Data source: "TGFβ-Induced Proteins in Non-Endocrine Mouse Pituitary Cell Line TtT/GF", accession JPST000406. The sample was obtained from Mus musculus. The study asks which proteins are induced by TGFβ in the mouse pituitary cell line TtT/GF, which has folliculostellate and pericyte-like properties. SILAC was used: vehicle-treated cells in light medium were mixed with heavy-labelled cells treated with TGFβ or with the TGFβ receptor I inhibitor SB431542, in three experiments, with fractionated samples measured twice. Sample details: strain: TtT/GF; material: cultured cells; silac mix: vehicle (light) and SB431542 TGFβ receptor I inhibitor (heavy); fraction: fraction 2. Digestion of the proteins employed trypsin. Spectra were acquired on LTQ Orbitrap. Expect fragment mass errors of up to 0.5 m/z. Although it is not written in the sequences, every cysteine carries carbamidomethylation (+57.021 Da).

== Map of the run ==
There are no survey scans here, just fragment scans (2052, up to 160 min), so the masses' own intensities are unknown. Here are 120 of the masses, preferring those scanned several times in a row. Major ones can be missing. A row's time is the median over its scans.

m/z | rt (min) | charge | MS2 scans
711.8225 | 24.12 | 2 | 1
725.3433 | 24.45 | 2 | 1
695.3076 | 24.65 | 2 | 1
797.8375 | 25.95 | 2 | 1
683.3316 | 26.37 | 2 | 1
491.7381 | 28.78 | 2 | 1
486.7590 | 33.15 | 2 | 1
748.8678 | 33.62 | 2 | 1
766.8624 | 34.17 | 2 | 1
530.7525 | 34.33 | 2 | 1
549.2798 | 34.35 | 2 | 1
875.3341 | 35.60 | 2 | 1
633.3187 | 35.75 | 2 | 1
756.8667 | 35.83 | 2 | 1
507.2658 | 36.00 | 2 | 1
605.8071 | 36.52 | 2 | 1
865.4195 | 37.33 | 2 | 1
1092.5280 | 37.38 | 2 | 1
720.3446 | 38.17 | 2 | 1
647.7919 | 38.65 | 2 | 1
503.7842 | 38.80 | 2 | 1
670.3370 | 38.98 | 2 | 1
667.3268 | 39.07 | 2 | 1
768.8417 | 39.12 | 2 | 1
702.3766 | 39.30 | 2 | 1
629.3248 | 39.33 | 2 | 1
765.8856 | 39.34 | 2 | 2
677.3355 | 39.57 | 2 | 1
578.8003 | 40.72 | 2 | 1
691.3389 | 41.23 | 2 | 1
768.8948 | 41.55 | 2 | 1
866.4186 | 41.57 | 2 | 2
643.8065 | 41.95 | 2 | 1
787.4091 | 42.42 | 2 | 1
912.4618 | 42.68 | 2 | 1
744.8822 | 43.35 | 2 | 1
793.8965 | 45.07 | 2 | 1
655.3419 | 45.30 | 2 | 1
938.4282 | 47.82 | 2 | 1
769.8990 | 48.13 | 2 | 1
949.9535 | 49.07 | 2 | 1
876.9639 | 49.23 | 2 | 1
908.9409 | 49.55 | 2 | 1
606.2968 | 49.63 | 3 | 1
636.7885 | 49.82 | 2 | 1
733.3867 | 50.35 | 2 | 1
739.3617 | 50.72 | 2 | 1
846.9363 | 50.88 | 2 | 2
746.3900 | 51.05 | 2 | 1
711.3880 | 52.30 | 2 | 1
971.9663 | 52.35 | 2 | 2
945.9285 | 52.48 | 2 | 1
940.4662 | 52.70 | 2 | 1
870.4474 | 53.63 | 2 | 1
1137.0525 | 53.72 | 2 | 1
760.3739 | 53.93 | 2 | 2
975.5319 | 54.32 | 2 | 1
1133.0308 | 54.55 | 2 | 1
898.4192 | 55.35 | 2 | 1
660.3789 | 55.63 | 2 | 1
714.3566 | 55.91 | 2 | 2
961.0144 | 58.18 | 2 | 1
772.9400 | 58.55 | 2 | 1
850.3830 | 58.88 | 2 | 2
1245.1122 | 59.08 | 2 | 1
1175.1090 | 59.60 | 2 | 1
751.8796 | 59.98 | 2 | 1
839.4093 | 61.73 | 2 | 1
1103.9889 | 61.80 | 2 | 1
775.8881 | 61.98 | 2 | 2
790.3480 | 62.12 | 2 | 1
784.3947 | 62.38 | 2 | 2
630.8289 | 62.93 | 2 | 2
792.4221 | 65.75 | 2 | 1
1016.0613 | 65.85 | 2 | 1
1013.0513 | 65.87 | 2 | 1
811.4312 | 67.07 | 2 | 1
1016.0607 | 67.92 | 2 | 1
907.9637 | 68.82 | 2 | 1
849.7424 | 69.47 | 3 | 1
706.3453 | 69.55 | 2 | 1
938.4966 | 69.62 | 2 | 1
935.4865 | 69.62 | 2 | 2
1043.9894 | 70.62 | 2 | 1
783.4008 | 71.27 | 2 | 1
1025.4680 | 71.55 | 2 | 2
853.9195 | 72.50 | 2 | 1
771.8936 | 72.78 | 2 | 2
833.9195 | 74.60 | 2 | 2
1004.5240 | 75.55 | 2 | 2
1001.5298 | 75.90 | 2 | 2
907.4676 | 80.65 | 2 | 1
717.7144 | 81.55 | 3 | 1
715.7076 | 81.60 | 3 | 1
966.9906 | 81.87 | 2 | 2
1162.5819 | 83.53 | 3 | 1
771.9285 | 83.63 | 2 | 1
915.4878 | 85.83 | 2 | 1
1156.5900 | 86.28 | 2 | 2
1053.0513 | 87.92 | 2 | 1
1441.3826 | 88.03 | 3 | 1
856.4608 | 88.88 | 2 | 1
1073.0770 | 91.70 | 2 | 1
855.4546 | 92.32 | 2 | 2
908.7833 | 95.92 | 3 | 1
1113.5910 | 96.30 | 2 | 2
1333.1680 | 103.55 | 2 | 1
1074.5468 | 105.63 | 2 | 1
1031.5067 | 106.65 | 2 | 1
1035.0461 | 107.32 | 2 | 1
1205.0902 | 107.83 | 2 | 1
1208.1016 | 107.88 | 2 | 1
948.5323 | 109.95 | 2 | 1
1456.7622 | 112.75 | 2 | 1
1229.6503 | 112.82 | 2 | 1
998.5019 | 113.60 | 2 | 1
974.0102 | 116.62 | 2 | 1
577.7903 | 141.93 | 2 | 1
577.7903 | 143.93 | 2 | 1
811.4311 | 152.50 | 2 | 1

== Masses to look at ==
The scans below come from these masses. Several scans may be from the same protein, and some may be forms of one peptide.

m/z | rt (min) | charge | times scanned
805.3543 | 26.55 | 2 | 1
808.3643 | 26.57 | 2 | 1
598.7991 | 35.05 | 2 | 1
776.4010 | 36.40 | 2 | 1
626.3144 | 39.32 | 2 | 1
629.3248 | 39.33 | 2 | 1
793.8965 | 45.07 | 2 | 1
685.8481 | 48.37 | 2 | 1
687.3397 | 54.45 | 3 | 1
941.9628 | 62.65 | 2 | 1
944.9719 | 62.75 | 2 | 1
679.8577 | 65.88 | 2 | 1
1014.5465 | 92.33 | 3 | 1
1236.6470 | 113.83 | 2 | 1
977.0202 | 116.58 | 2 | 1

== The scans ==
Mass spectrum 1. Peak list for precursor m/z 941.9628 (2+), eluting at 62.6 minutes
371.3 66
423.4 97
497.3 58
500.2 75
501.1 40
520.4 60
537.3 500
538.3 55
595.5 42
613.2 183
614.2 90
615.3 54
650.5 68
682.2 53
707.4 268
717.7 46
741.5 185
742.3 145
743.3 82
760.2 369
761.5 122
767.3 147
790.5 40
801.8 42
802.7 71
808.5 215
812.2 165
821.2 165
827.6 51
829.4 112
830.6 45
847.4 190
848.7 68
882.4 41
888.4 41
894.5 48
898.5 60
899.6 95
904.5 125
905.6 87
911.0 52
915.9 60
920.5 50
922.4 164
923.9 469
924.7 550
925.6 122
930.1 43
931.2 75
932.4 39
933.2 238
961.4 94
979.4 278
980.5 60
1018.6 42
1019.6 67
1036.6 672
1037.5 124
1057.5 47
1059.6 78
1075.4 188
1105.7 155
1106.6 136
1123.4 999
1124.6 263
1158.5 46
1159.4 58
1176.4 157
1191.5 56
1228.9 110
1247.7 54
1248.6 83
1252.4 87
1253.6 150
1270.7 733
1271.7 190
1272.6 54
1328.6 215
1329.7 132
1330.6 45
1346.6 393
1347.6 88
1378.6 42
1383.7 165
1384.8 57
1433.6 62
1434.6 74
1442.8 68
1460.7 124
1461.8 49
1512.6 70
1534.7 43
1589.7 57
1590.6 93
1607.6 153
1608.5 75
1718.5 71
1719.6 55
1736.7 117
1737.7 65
Possible peptides: {"LEQELFSGGNTGINFEK": 0.99}
Source protein: Putative ATP-dependent RNA helicase Pl10 (D1Pas1, P16381) (or a close relative)
Labelled peaks: 1123.4 y11; 1270.7 y12; 1036.6 y10; 537.3 y4; 1346.6 b13; 760.2 b6; 979.4 y9; 707.4 y6; 1124.6 y11+i; 933.2 precursor-H2O(2+); 1328.6 b13-H2O; 808.5 y7; 1271.7 y12+i; 847.4 b7; 1075.4 b10; 613.2 b5; 1383.7 y13; 821.2 y15(2+); 922.4 y8; 1176.4 b11; 1607.6 b15; 1253.6 y12-NH3; 904.5 b8; 1037.5 y10+i; 1460.7 b14; 1736.7 b16; 829.4 b7-H2O; 961.4 b9; 1590.6 b15-NH3; 614.2 b5+i; 1347.6 b13+i; 905.6 b8+i; 1252.4 y12-H2O; 500.2 b4; 1608.5 b15+i; 1512.6 y14; 650.5 y5; 1442.8 b14-H2O; 371.3 b3; 1737.7 b16+i; 980.5 y9+i; 1159.4 b11-NH3; 1589.7 b15-H2O; 1384.8 y13+i; 538.3 y4+i; 1461.8 b14+i; 1057.5 b10-H2O; 1158.5 b11-H2O; 830.6 b7-H2O+i; 1018.6 y10-H2O; 790.5 y7-H2O

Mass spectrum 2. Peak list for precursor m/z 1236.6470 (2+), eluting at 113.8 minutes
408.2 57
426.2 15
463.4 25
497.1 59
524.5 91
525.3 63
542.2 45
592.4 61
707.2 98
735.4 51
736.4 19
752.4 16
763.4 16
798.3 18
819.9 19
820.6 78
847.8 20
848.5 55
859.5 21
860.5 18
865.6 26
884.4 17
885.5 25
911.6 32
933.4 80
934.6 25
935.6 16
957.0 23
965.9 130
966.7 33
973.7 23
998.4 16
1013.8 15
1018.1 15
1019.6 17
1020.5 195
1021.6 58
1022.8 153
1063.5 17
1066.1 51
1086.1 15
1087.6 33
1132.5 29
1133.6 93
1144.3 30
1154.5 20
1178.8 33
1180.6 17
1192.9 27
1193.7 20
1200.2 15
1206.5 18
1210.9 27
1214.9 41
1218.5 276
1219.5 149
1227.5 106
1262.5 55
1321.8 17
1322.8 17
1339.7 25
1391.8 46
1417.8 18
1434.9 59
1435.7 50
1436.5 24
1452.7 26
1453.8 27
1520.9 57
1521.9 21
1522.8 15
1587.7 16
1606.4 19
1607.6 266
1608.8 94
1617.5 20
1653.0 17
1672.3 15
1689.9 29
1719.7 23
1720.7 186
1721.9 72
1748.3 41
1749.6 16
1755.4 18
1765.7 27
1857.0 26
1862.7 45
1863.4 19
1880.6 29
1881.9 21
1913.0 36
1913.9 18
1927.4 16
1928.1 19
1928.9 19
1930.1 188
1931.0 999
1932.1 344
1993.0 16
Possible peptides: {"QGLSGVPILSEEELSLLDEFYK[+6.0201]": 0.99}
Source protein: Caprin-1 (Caprin1, Q60865)
Labelled peaks: 1931.0 y16; 1932.1 y16+i; 1607.6 y13; 1020.5 y8; 1720.7 y14; 965.9 y16(2+); 1227.5 precursor-H2O(2+); 707.2 y5; 1608.8 y13+i; 1133.6 y9; 933.4 y7; 820.6 y6; 1721.9 y14+i; 525.3 b6-NH3; 592.4 y4; 1021.6 y8+i; 1520.9 y12; 848.5 b9-NH3; 1262.5 y10; 735.4 b8-NH3; 1391.8 y11; 542.2 b6; 1913.0 y16-H2O; 1087.6 y19(2+); 1144.3 y20(2+); 1453.8 b14+i; 1452.7 b14; 865.6 b9; 1339.7 b13; 463.4 y3; 1521.9 y12+i; 736.4 b8-NH3+i

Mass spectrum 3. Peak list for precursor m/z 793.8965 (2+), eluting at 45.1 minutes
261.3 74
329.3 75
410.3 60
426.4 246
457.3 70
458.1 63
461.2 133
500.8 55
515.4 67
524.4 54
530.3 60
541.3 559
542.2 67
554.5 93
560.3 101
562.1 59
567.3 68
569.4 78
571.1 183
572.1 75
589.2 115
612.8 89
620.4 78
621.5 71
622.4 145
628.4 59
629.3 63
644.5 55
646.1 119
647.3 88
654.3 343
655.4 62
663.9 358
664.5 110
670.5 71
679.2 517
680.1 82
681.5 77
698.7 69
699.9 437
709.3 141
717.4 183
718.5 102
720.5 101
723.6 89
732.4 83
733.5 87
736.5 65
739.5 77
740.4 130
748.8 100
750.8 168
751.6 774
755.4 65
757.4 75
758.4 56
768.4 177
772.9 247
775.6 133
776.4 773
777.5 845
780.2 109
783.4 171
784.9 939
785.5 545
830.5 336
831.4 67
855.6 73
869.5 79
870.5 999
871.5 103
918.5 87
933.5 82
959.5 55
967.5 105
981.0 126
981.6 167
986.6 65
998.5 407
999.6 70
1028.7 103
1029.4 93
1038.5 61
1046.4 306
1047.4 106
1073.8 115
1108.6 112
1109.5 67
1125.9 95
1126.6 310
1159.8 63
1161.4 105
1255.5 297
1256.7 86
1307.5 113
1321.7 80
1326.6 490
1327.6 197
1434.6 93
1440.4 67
Possible peptides: {"FLAEQQSEIDCLK[+6.0201]": 0.99}
Source protein: Nucleoprotein TPR (Tpr, F6ZDS4)
Labelled peaks: 870.5 y7; 784.9 precursor-H2O(2+); 541.3 y4; 1326.6 y11; 998.5 y8; 663.9 y11(2+); 654.3 y5; 1126.6 y9; 1046.4 b9; 1255.5 y10; 426.4 y3; 1327.6 y11+i; 717.4 b6; 571.1 b5-H2O; 783.4 y6; 461.2 b4; 589.2 b5; 1108.6 y9-H2O; 1047.4 b9+i; 1161.4 b10; 871.5 y7+i; 718.5 b6+i; 720.5 y12(2+); 1029.4 b9-NH3; 1434.6 b12; 1256.7 y10+i; 933.5 b8; 1321.7 b11; 261.3 b2; 999.6 y8+i; 542.2 y4+i; 655.4 y5+i; 628.4 y10(2+); 524.4 y4-NH3

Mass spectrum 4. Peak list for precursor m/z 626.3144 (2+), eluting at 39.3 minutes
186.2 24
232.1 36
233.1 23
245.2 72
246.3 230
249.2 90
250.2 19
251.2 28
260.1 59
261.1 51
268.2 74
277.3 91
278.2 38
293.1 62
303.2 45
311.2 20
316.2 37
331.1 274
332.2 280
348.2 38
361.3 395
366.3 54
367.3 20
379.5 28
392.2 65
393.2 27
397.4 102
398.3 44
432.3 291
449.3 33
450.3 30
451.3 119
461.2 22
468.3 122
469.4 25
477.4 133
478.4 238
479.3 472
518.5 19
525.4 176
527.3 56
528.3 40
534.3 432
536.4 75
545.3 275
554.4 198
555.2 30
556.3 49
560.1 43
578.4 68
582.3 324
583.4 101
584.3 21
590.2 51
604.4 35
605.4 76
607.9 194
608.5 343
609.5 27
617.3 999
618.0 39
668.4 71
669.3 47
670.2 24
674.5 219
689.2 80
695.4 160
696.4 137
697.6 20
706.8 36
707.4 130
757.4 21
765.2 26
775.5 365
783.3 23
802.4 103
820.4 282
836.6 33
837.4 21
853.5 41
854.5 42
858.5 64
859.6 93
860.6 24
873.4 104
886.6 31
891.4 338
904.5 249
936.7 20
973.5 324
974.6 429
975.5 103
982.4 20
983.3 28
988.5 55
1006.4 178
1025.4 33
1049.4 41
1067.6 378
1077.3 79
Possible peptides: {"ALYETELADAR": 0.99}
Source protein: Lamin-B1 (Lmnb1, P14733)
Labelled peaks: 617.3 precursor-H2O(2+); 534.3 y9(2+); 361.3 y3; 1067.6 y9; 775.5 y7; 891.4 b8; 432.3 y4; 820.4 b7; 545.3 y5; 904.5 y8; 246.3 y2; 674.5 y6; 1006.4 b9; 477.4 b4; 707.4 b6; 873.4 b8-H2O; 802.4 b7-H2O; 689.2 b6-H2O; 578.4 b5; 527.3 y5-H2O; 988.5 b9-H2O; 348.2 b3; 449.3 a4; 886.6 y8-H2O; 757.4 y7-H2O

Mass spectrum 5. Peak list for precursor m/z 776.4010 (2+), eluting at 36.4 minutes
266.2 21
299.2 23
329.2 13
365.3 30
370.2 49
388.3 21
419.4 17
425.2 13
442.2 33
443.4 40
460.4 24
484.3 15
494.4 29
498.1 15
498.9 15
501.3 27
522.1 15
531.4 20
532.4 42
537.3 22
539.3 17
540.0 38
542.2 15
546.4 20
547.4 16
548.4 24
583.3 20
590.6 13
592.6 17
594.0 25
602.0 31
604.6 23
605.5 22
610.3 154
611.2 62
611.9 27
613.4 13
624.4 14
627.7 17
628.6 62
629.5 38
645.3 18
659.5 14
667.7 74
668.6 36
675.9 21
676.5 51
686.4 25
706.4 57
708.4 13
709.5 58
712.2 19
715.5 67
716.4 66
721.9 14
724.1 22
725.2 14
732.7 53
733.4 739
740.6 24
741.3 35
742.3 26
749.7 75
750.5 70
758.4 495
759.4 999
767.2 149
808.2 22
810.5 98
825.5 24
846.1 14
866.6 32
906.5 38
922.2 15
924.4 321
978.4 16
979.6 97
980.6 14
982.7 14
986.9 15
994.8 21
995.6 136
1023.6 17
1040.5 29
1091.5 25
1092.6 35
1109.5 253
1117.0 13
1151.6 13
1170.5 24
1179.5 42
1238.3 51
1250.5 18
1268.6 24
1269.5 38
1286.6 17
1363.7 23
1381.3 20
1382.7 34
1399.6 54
Possible peptides: {"EALENANTNTEVLK[+6.0201]": 0.99}
Source protein: Charged multivesicular body protein 4b (Chmp4b, Q9D8B3)
Labelled peaks: 924.4 y8; 1109.5 y10; 610.3 b6-H2O; 767.2 precursor-H2O(2+); 995.6 y9; 810.5 y7; 709.5 y6; 1399.6 b13; 443.4 b4; 1269.5 b12-NH3; 906.5 y8-H2O; 1092.6 y10-NH3; 1382.7 b13-NH3; 365.3 y3; 494.4 y4; 1040.5 b10-H2O; 1091.5 y10-H2O; 1268.6 b12-H2O; 825.5 b8-H2O; 1170.5 b11-NH3; 266.2 y2

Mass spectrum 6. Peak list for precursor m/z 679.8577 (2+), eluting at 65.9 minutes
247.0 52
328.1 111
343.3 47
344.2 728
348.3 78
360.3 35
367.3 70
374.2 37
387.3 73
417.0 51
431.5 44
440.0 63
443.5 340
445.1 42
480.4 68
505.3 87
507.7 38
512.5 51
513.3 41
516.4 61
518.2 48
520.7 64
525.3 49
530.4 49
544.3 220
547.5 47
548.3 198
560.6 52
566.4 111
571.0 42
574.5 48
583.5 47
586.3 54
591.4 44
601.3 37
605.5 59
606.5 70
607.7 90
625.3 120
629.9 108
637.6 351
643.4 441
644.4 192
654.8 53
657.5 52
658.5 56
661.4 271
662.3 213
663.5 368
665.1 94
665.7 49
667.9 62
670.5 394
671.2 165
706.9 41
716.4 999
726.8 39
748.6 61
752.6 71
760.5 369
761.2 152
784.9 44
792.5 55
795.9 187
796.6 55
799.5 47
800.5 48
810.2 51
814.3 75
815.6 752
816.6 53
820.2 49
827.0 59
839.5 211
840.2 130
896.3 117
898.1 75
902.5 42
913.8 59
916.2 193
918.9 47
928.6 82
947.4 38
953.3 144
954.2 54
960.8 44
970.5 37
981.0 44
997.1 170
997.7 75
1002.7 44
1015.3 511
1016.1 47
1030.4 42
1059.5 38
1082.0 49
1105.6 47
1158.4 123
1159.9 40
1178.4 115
Possible peptides: {"VTDDLVCLVYR[+6.0201]": 0.99}
Source protein: Signal recognition particle 9 kDa protein (Srp9, P49962)
Labelled peaks: 716.4 y5; 815.6 y6; 344.2 y2; 1015.3 b9; 643.4 b6; 670.5 precursor-H2O(2+); 443.5 y3; 544.3 b5; 644.4 b6+i; 1158.4 y9; 625.3 b6-H2O; 1178.4 b10; 928.6 y7; 816.6 y6+i

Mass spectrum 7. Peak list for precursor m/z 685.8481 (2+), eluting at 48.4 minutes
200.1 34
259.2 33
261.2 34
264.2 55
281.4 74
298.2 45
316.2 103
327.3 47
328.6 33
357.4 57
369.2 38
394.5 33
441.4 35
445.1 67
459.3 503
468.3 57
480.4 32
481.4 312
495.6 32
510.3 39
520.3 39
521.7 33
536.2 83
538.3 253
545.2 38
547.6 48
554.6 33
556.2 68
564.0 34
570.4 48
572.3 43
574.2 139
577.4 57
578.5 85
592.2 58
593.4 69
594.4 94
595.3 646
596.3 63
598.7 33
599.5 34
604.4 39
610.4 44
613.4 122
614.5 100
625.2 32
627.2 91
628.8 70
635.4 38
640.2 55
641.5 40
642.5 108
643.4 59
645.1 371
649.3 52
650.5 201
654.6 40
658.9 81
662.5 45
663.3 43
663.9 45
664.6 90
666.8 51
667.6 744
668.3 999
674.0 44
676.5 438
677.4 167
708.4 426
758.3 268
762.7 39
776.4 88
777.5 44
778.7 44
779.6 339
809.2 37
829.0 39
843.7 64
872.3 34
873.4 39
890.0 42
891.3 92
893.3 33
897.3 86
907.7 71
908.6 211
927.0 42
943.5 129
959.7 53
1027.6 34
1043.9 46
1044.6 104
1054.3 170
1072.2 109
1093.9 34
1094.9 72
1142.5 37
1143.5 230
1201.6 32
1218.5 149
Possible peptides: {"EFGEEALNSLQK[+6.0201]": 0.99}
Source protein: ADP-ribose pyrophosphatase, mitochondrial (Nudt9, Q8BVU5)
Labelled peaks: 595.3 y5; 676.5 precursor-H2O(2+); 708.4 y6; 779.6 y7; 481.4 y4; 758.3 b7-H2O; 908.6 y8; 1218.5 b11; 574.2 b5-H2O; 316.2 b3-H2O; 776.4 b7; 281.4 y2; 596.3 y5+i; 592.2 b5; 577.4 y5-H2O; 264.2 y2-NH3; 777.5 b7+i; 873.4 b8-NH3; 259.2 b2-H2O; 1201.6 b11-NH3

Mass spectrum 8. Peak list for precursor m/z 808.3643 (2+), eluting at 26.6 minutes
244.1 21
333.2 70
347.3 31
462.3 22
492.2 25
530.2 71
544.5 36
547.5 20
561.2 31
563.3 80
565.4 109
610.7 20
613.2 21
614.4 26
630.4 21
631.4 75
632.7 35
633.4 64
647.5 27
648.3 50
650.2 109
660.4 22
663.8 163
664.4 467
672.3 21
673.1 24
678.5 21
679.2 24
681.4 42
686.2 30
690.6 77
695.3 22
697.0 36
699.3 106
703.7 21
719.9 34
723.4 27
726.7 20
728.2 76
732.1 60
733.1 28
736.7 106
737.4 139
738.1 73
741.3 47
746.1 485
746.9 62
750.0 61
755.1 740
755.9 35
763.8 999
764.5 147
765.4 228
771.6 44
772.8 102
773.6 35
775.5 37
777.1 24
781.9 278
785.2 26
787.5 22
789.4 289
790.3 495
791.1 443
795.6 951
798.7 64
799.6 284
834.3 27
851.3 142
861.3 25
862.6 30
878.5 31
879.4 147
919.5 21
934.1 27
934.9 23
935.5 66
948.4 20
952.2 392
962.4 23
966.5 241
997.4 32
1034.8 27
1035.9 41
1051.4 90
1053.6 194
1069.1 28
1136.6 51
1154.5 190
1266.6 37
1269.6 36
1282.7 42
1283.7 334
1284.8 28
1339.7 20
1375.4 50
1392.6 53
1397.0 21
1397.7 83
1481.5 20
Possible peptides: {"K[+6.0201]PDSMVTNSSTENEA": 0.99}
Source protein: Cytoplasmic dynein 1 light intermediate chain 2 (Dync1li2, Q6PDL0)
Labelled peaks: 763.8 b14(2+); 664.4 b6; 952.2 y9; 1283.7 b12; 799.6 precursor-H2O(2+); 966.5 b9; 765.4 b7; 1053.6 b10; 1154.5 b11; 879.4 b8; 851.3 y8; 737.4 y7; 565.4 b5; 650.2 y6; 1051.4 y10; 1397.7 b13; 563.3 y5; 333.2 y3; 935.5 y9-NH3; 1136.6 b11-H2O; 1266.6 b12-NH3; 1269.6 y12; 347.3 b3; 1284.8 b12+i; 647.5 b6-NH3; 834.3 y8-NH3; 462.3 y4; 948.4 b9-H2O; 547.5 b5-H2O

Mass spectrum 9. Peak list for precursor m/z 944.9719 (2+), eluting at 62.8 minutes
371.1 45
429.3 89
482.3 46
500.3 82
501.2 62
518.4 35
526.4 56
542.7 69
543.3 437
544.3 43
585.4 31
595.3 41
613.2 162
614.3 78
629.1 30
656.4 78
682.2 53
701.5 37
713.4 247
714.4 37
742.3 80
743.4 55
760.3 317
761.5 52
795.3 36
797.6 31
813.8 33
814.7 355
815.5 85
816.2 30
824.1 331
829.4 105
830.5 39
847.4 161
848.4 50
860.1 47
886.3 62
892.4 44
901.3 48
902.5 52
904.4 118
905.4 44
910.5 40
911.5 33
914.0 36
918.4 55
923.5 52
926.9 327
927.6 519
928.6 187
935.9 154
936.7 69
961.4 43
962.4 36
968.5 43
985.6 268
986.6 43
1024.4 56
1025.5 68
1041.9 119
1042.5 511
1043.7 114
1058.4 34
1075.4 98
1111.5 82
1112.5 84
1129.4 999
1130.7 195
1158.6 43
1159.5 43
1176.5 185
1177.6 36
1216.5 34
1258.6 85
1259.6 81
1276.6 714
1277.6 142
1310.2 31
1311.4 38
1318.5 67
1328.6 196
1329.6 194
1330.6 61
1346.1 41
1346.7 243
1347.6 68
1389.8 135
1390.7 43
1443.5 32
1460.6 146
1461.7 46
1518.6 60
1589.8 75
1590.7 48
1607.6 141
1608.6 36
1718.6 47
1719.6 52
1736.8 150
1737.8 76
Relative to scan 1, the neutral mass is about 6.02 Da heavier. The peaks in common include that scan's b8, b9, b10, b11, b13, b14, b15 and b16. Moved by the same mass: scan 1's y4 to 543.3, y5 to 656.4, y6 to 713.4, y9 to 985.6, y10 to 1042.5.
Possible peptides: {"LEQELFSGGNTGINFEK[+6.0201]": 0.99}
Source protein: Putative ATP-dependent RNA helicase Pl10 (D1Pas1, P16381) (or a close relative)
Labelled peaks: 1129.4 y11; 1276.6 y12; 1042.5 y10; 543.3 y4; 824.1 y15(2+); 760.3 b6; 985.6 y9; 713.4 y6; 1346.7 b13; 1328.6 b13-H2O; 1176.5 b11; 613.2 b5; 847.4 b7; 935.9 precursor-H2O(2+); 1736.8 b16; 1460.6 b14; 1277.6 y12+i; 1607.6 b15; 1389.8 y13; 904.4 b8; 1043.7 y10+i; 829.4 b7-H2O; 1075.4 b10; 429.3 y3; 1258.6 y12-H2O; 1112.5 y11-NH3; 1111.5 y11-H2O; 500.3 b4; 742.3 b6-H2O; 614.3 b5+i; 656.4 y5; 1737.8 b16+i; 1589.8 b15-H2O; 1025.5 y10-NH3; 1347.6 b13+i; 1518.6 y14; 1024.4 y10-H2O; 761.5 b6+i; 848.4 b7+i; 1461.7 b14+i; 482.3 b4-H2O; 371.1 b3; 905.4 b8+i; 1158.6 b11-H2O; 986.6 y9+i; 961.4 b9; 1390.7 y13+i; 544.3 y4+i; 968.5 y9-NH3; 595.3 b5-H2O; 910.5 y8-H2O; 714.4 y6+i; 1177.6 b11+i; 1608.6 b15+i; 1058.4 b10-NH3; 1216.5 b12-NH3; 585.4 a5

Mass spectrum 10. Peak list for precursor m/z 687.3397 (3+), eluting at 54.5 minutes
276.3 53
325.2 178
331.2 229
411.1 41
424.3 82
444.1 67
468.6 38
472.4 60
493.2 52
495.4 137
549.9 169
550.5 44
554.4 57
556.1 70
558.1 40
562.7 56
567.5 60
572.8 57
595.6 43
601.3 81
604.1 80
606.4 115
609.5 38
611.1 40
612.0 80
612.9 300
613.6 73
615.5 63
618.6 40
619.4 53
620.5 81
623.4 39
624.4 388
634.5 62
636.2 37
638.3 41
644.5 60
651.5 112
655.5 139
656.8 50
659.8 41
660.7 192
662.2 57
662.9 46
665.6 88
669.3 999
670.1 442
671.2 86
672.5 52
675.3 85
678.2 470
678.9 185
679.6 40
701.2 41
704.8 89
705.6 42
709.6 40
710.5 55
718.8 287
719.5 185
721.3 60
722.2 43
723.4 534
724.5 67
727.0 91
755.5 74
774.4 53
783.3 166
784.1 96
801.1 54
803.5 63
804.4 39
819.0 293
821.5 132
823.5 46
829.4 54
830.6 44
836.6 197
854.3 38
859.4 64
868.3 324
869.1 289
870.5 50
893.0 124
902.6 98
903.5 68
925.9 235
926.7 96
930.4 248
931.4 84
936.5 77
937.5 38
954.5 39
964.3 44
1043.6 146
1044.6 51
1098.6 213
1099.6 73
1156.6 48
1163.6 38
Possible peptides: {"SFSLTSVELQM[+15.9949]LTNSCVK": 0.80}
Source protein: Breakpoint cluster region protein (Bcr, Q6PAJ1), if the peptide is right
Labelled peaks: 819.0 b15-H2O(2+); 719.5 y12(2+); 821.5 y7; 620.5 b11(2+); 493.2 y4; 623.4 b6

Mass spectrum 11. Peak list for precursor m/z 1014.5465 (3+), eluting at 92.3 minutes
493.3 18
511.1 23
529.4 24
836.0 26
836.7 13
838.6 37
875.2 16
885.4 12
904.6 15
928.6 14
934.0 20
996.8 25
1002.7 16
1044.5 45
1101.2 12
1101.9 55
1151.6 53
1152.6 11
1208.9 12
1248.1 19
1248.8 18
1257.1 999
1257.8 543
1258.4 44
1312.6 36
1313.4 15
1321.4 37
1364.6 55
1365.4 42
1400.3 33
Possible peptides: {"ELASQPDVDGFLVGGASLK[+6.0201]PEFVDIINAK[+6.0201]": 0.90}
Source protein: Triosephosphate isomerase (Tpi1, P17751)
Labelled peaks: 1257.1 y24(2+); 1364.6 y26(2+); 1101.9 y21(2+); 1151.6 y10; 1044.5 y20(2+); 838.6 y24(3+); 1321.4 y25(2+); 1400.3 y27(2+); 836.0 y16(2+); 529.4 b5; 511.1 b5-H2O; 1152.6 y10+i

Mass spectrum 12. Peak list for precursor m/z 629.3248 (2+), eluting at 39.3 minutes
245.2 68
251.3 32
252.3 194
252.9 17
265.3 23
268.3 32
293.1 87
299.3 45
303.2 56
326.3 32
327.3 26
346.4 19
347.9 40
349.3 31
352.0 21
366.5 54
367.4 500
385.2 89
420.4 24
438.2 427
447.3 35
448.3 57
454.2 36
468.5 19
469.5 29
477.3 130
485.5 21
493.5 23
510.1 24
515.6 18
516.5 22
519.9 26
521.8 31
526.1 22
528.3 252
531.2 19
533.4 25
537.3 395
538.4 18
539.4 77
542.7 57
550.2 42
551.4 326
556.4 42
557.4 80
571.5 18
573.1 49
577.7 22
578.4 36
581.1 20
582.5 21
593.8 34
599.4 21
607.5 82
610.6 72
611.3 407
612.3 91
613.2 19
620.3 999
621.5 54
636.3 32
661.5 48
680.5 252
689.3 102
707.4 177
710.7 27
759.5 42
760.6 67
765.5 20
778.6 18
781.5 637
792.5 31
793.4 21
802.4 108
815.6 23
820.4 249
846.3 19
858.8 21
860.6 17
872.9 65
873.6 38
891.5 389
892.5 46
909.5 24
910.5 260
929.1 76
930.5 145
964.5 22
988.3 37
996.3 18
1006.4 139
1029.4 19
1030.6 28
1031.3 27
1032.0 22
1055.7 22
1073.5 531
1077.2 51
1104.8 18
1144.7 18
Compared with scan 4, the neutral mass is about 6.02 Da heavier. The peaks in common include that scan's b4, b5, b6, b7 and b8. Moved by the same mass: that scan's y2 to 252.3, y3 to 367.4, y4 to 438.2, y5 to 551.4, y6 to 680.5.
Possible peptides: {"ALYETELADAR[+6.0201]": 0.99}
Source protein: Lamin-B1 (Lmnb1, P14733)
Labelled peaks: 620.3 precursor-H2O(2+); 781.5 y7; 1073.5 y9; 367.4 y3; 438.2 y4; 537.3 y9(2+); 891.5 b8; 551.4 y5; 910.5 y8; 528.3 y9-H2O(2+); 680.5 y6; 820.4 b7; 252.3 y2; 707.4 b6; 477.3 b4; 802.4 b7-H2O; 689.3 b6-H2O; 578.4 b5; 349.3 y3-H2O; 533.4 y5-H2O

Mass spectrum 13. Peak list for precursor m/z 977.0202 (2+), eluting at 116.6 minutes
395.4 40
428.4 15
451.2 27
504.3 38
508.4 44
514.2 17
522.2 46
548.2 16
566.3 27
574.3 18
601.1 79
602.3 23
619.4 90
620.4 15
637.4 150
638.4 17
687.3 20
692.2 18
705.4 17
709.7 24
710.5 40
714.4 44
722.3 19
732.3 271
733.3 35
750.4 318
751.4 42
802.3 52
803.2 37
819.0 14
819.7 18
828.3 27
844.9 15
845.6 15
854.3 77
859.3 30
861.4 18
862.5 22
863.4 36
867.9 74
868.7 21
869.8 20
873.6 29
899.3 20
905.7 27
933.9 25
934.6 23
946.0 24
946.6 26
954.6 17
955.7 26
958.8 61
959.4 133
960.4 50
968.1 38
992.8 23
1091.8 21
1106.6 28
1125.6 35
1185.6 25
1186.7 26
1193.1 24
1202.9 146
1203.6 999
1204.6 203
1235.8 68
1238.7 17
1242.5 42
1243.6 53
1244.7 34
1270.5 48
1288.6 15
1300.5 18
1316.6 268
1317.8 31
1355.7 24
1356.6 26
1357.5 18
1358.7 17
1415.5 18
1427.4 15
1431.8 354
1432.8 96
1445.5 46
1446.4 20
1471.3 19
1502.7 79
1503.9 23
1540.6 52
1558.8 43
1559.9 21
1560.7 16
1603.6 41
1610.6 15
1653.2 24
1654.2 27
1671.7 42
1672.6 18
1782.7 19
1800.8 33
Possible peptides: {"AFMTADLPNELIELLEK[+6.0201]": 0.99}
Source protein: Clathrin heavy chain 1 (Cltc, Q68FD5)
Labelled peaks: 1203.6 y10; 1431.8 y12; 750.4 y6 or b7; 732.3 b7-H2O; 1316.6 b12 or y11; 1204.6 y10+i; 637.4 y5; 1432.8 y12+i; 619.4 y5-H2O or b6-H2O; 1502.7 y13; 1540.6 b14-H2O; 522.2 b5; 1445.5 b13; 508.4 y4; 1558.8 b14; 1671.7 b15; 395.4 y3; 504.3 b5-H2O; 968.1 precursor-H2O(2+); 863.4 y7; 1800.8 b16; 1106.6 y9; 451.2 b4; 1503.9 y13+i; 1559.9 b14+i; 1446.4 b13+i; 1672.6 b15+i; 638.4 y5+i

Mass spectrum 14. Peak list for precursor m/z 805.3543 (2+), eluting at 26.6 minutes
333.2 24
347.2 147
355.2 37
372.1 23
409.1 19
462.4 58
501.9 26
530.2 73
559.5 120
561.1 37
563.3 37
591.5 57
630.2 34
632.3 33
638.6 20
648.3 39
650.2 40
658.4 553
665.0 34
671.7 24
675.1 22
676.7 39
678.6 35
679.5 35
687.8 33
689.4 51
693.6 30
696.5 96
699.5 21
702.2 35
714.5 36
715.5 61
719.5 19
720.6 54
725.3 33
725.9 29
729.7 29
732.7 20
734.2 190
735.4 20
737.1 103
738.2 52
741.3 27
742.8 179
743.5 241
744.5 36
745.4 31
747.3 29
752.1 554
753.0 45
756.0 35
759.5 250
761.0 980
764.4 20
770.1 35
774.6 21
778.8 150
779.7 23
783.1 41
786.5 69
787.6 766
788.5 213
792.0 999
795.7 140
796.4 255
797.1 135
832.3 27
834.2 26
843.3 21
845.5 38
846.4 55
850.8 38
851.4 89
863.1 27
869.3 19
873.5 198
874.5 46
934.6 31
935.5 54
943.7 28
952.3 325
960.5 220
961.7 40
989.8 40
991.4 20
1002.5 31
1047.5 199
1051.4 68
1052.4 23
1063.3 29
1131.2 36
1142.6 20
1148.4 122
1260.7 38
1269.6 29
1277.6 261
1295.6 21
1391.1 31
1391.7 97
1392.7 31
Against scan 8, the neutral mass is about 6.02 Da lighter. The peaks in common include that scan's y3, y5, y8, y9 and y12. Shifted by that mass: scan 8's b6 to 658.4, b7 to 759.5, b8 to 873.5, b9 to 960.5, b10 to 1047.5.
Possible peptides: {"KPDSMVTNSSTENEA": 0.99}
Source protein: Cytoplasmic dynein 1 light intermediate chain 2 (Dync1li2, Q6PDL0)
Labelled peaks: 761.0 b14(2+); 752.1 b14-H2O(2+); 658.4 b6; 952.3 y9; 1277.6 b12; 796.4 precursor-H2O(2+); 759.5 b7; 960.5 b9; 1047.5 b10; 873.5 b8; 1391.7 b13; 696.5 b13(2+); 851.4 y8; 935.5 y9-NH3; 874.5 b8+i; 961.7 b9+i; 1260.7 b12-NH3; 845.5 a8; 563.3 y5; 632.3 y6-H2O; 1392.7 b13+i; 1269.6 y12; 333.2 y3

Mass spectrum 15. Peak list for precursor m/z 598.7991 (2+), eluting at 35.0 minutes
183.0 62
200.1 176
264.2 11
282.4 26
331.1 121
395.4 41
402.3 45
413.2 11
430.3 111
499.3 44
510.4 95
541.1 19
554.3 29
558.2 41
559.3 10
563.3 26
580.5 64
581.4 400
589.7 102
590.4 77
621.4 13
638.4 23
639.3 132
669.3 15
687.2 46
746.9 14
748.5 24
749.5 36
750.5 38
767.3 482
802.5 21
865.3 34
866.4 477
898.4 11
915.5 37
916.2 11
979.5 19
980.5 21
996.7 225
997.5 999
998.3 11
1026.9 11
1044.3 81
Possible peptides: {"AQMVQEDLEK[+6.0201]": 0.99}
Source protein: Moesin (Msn, P26041)
Labelled peaks: 997.5 y8; 767.3 y6; 866.4 y7; 200.1 b2; 639.3 y5; 331.1 b3; 430.3 b4; 589.7 precursor-H2O(2+); 510.4 y4; 1044.3 b9; 183.0 b2-NH3; 687.2 b6; 402.3 a4; 499.3 y8(2+); 395.4 y3; 558.2 b5; 750.5 y6-NH3; 915.5 b8; 749.5 y6-H2O; 554.3 y9-H2O(2+); 282.4 y2; 563.3 y9(2+); 802.5 b7; 980.5 y8-NH3; 413.2 b4-NH3; 998.3 y8+i; 559.3 b5+i

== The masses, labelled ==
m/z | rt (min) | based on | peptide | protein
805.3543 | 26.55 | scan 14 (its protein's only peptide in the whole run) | KPDSMVTNSSTENEA | Dync1li2 (rests on one peptide)
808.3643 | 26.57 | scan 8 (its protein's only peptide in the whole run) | K[+6.0201]PDSMVTNSSTENEA | Dync1li2 (rests on one peptide)
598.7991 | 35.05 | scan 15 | AQMVQEDLEK[+6.0201] | Msn
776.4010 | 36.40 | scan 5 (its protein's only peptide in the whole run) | EALENANTNTEVLK[+6.0201] | Chmp4b (rests on one peptide)
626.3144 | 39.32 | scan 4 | ALYETELADAR | Lmnb1
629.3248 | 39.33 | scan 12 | ALYETELADAR[+6.0201] | Lmnb1
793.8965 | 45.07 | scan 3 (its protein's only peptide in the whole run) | FLAEQQSEIDCLK[+6.0201] | Tpr (rests on one peptide)
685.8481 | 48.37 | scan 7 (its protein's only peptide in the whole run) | EFGEEALNSLQK[+6.0201] | Nudt9 (rests on one peptide)
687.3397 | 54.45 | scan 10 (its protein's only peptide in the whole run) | SFSLTSVELQM[+15.9949]LTNSCVK (uncertain) | Bcr, if the peptide is right (rests on one peptide)
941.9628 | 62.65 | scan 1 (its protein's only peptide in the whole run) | LEQELFSGGNTGINFEK | D1Pas1 (or a close relative) (rests on one peptide)
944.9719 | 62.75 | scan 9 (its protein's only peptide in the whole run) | LEQELFSGGNTGINFEK[+6.0201] | D1Pas1 (or a close relative) (rests on one peptide)
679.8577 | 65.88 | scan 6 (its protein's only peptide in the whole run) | VTDDLVCLVYR[+6.0201] | Srp9 (rests on one peptide)
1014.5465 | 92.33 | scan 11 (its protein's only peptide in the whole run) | ELASQPDVDGFLVGGASLK[+6.0201]PEFVDIINAK[+6.0201] | Tpi1 (rests on one peptide)
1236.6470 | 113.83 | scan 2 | QGLSGVPILSEEELSLLDEFYK[+6.0201] | Caprin1
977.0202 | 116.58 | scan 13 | AFMTADLPNELIELLEK[+6.0201] | Cltc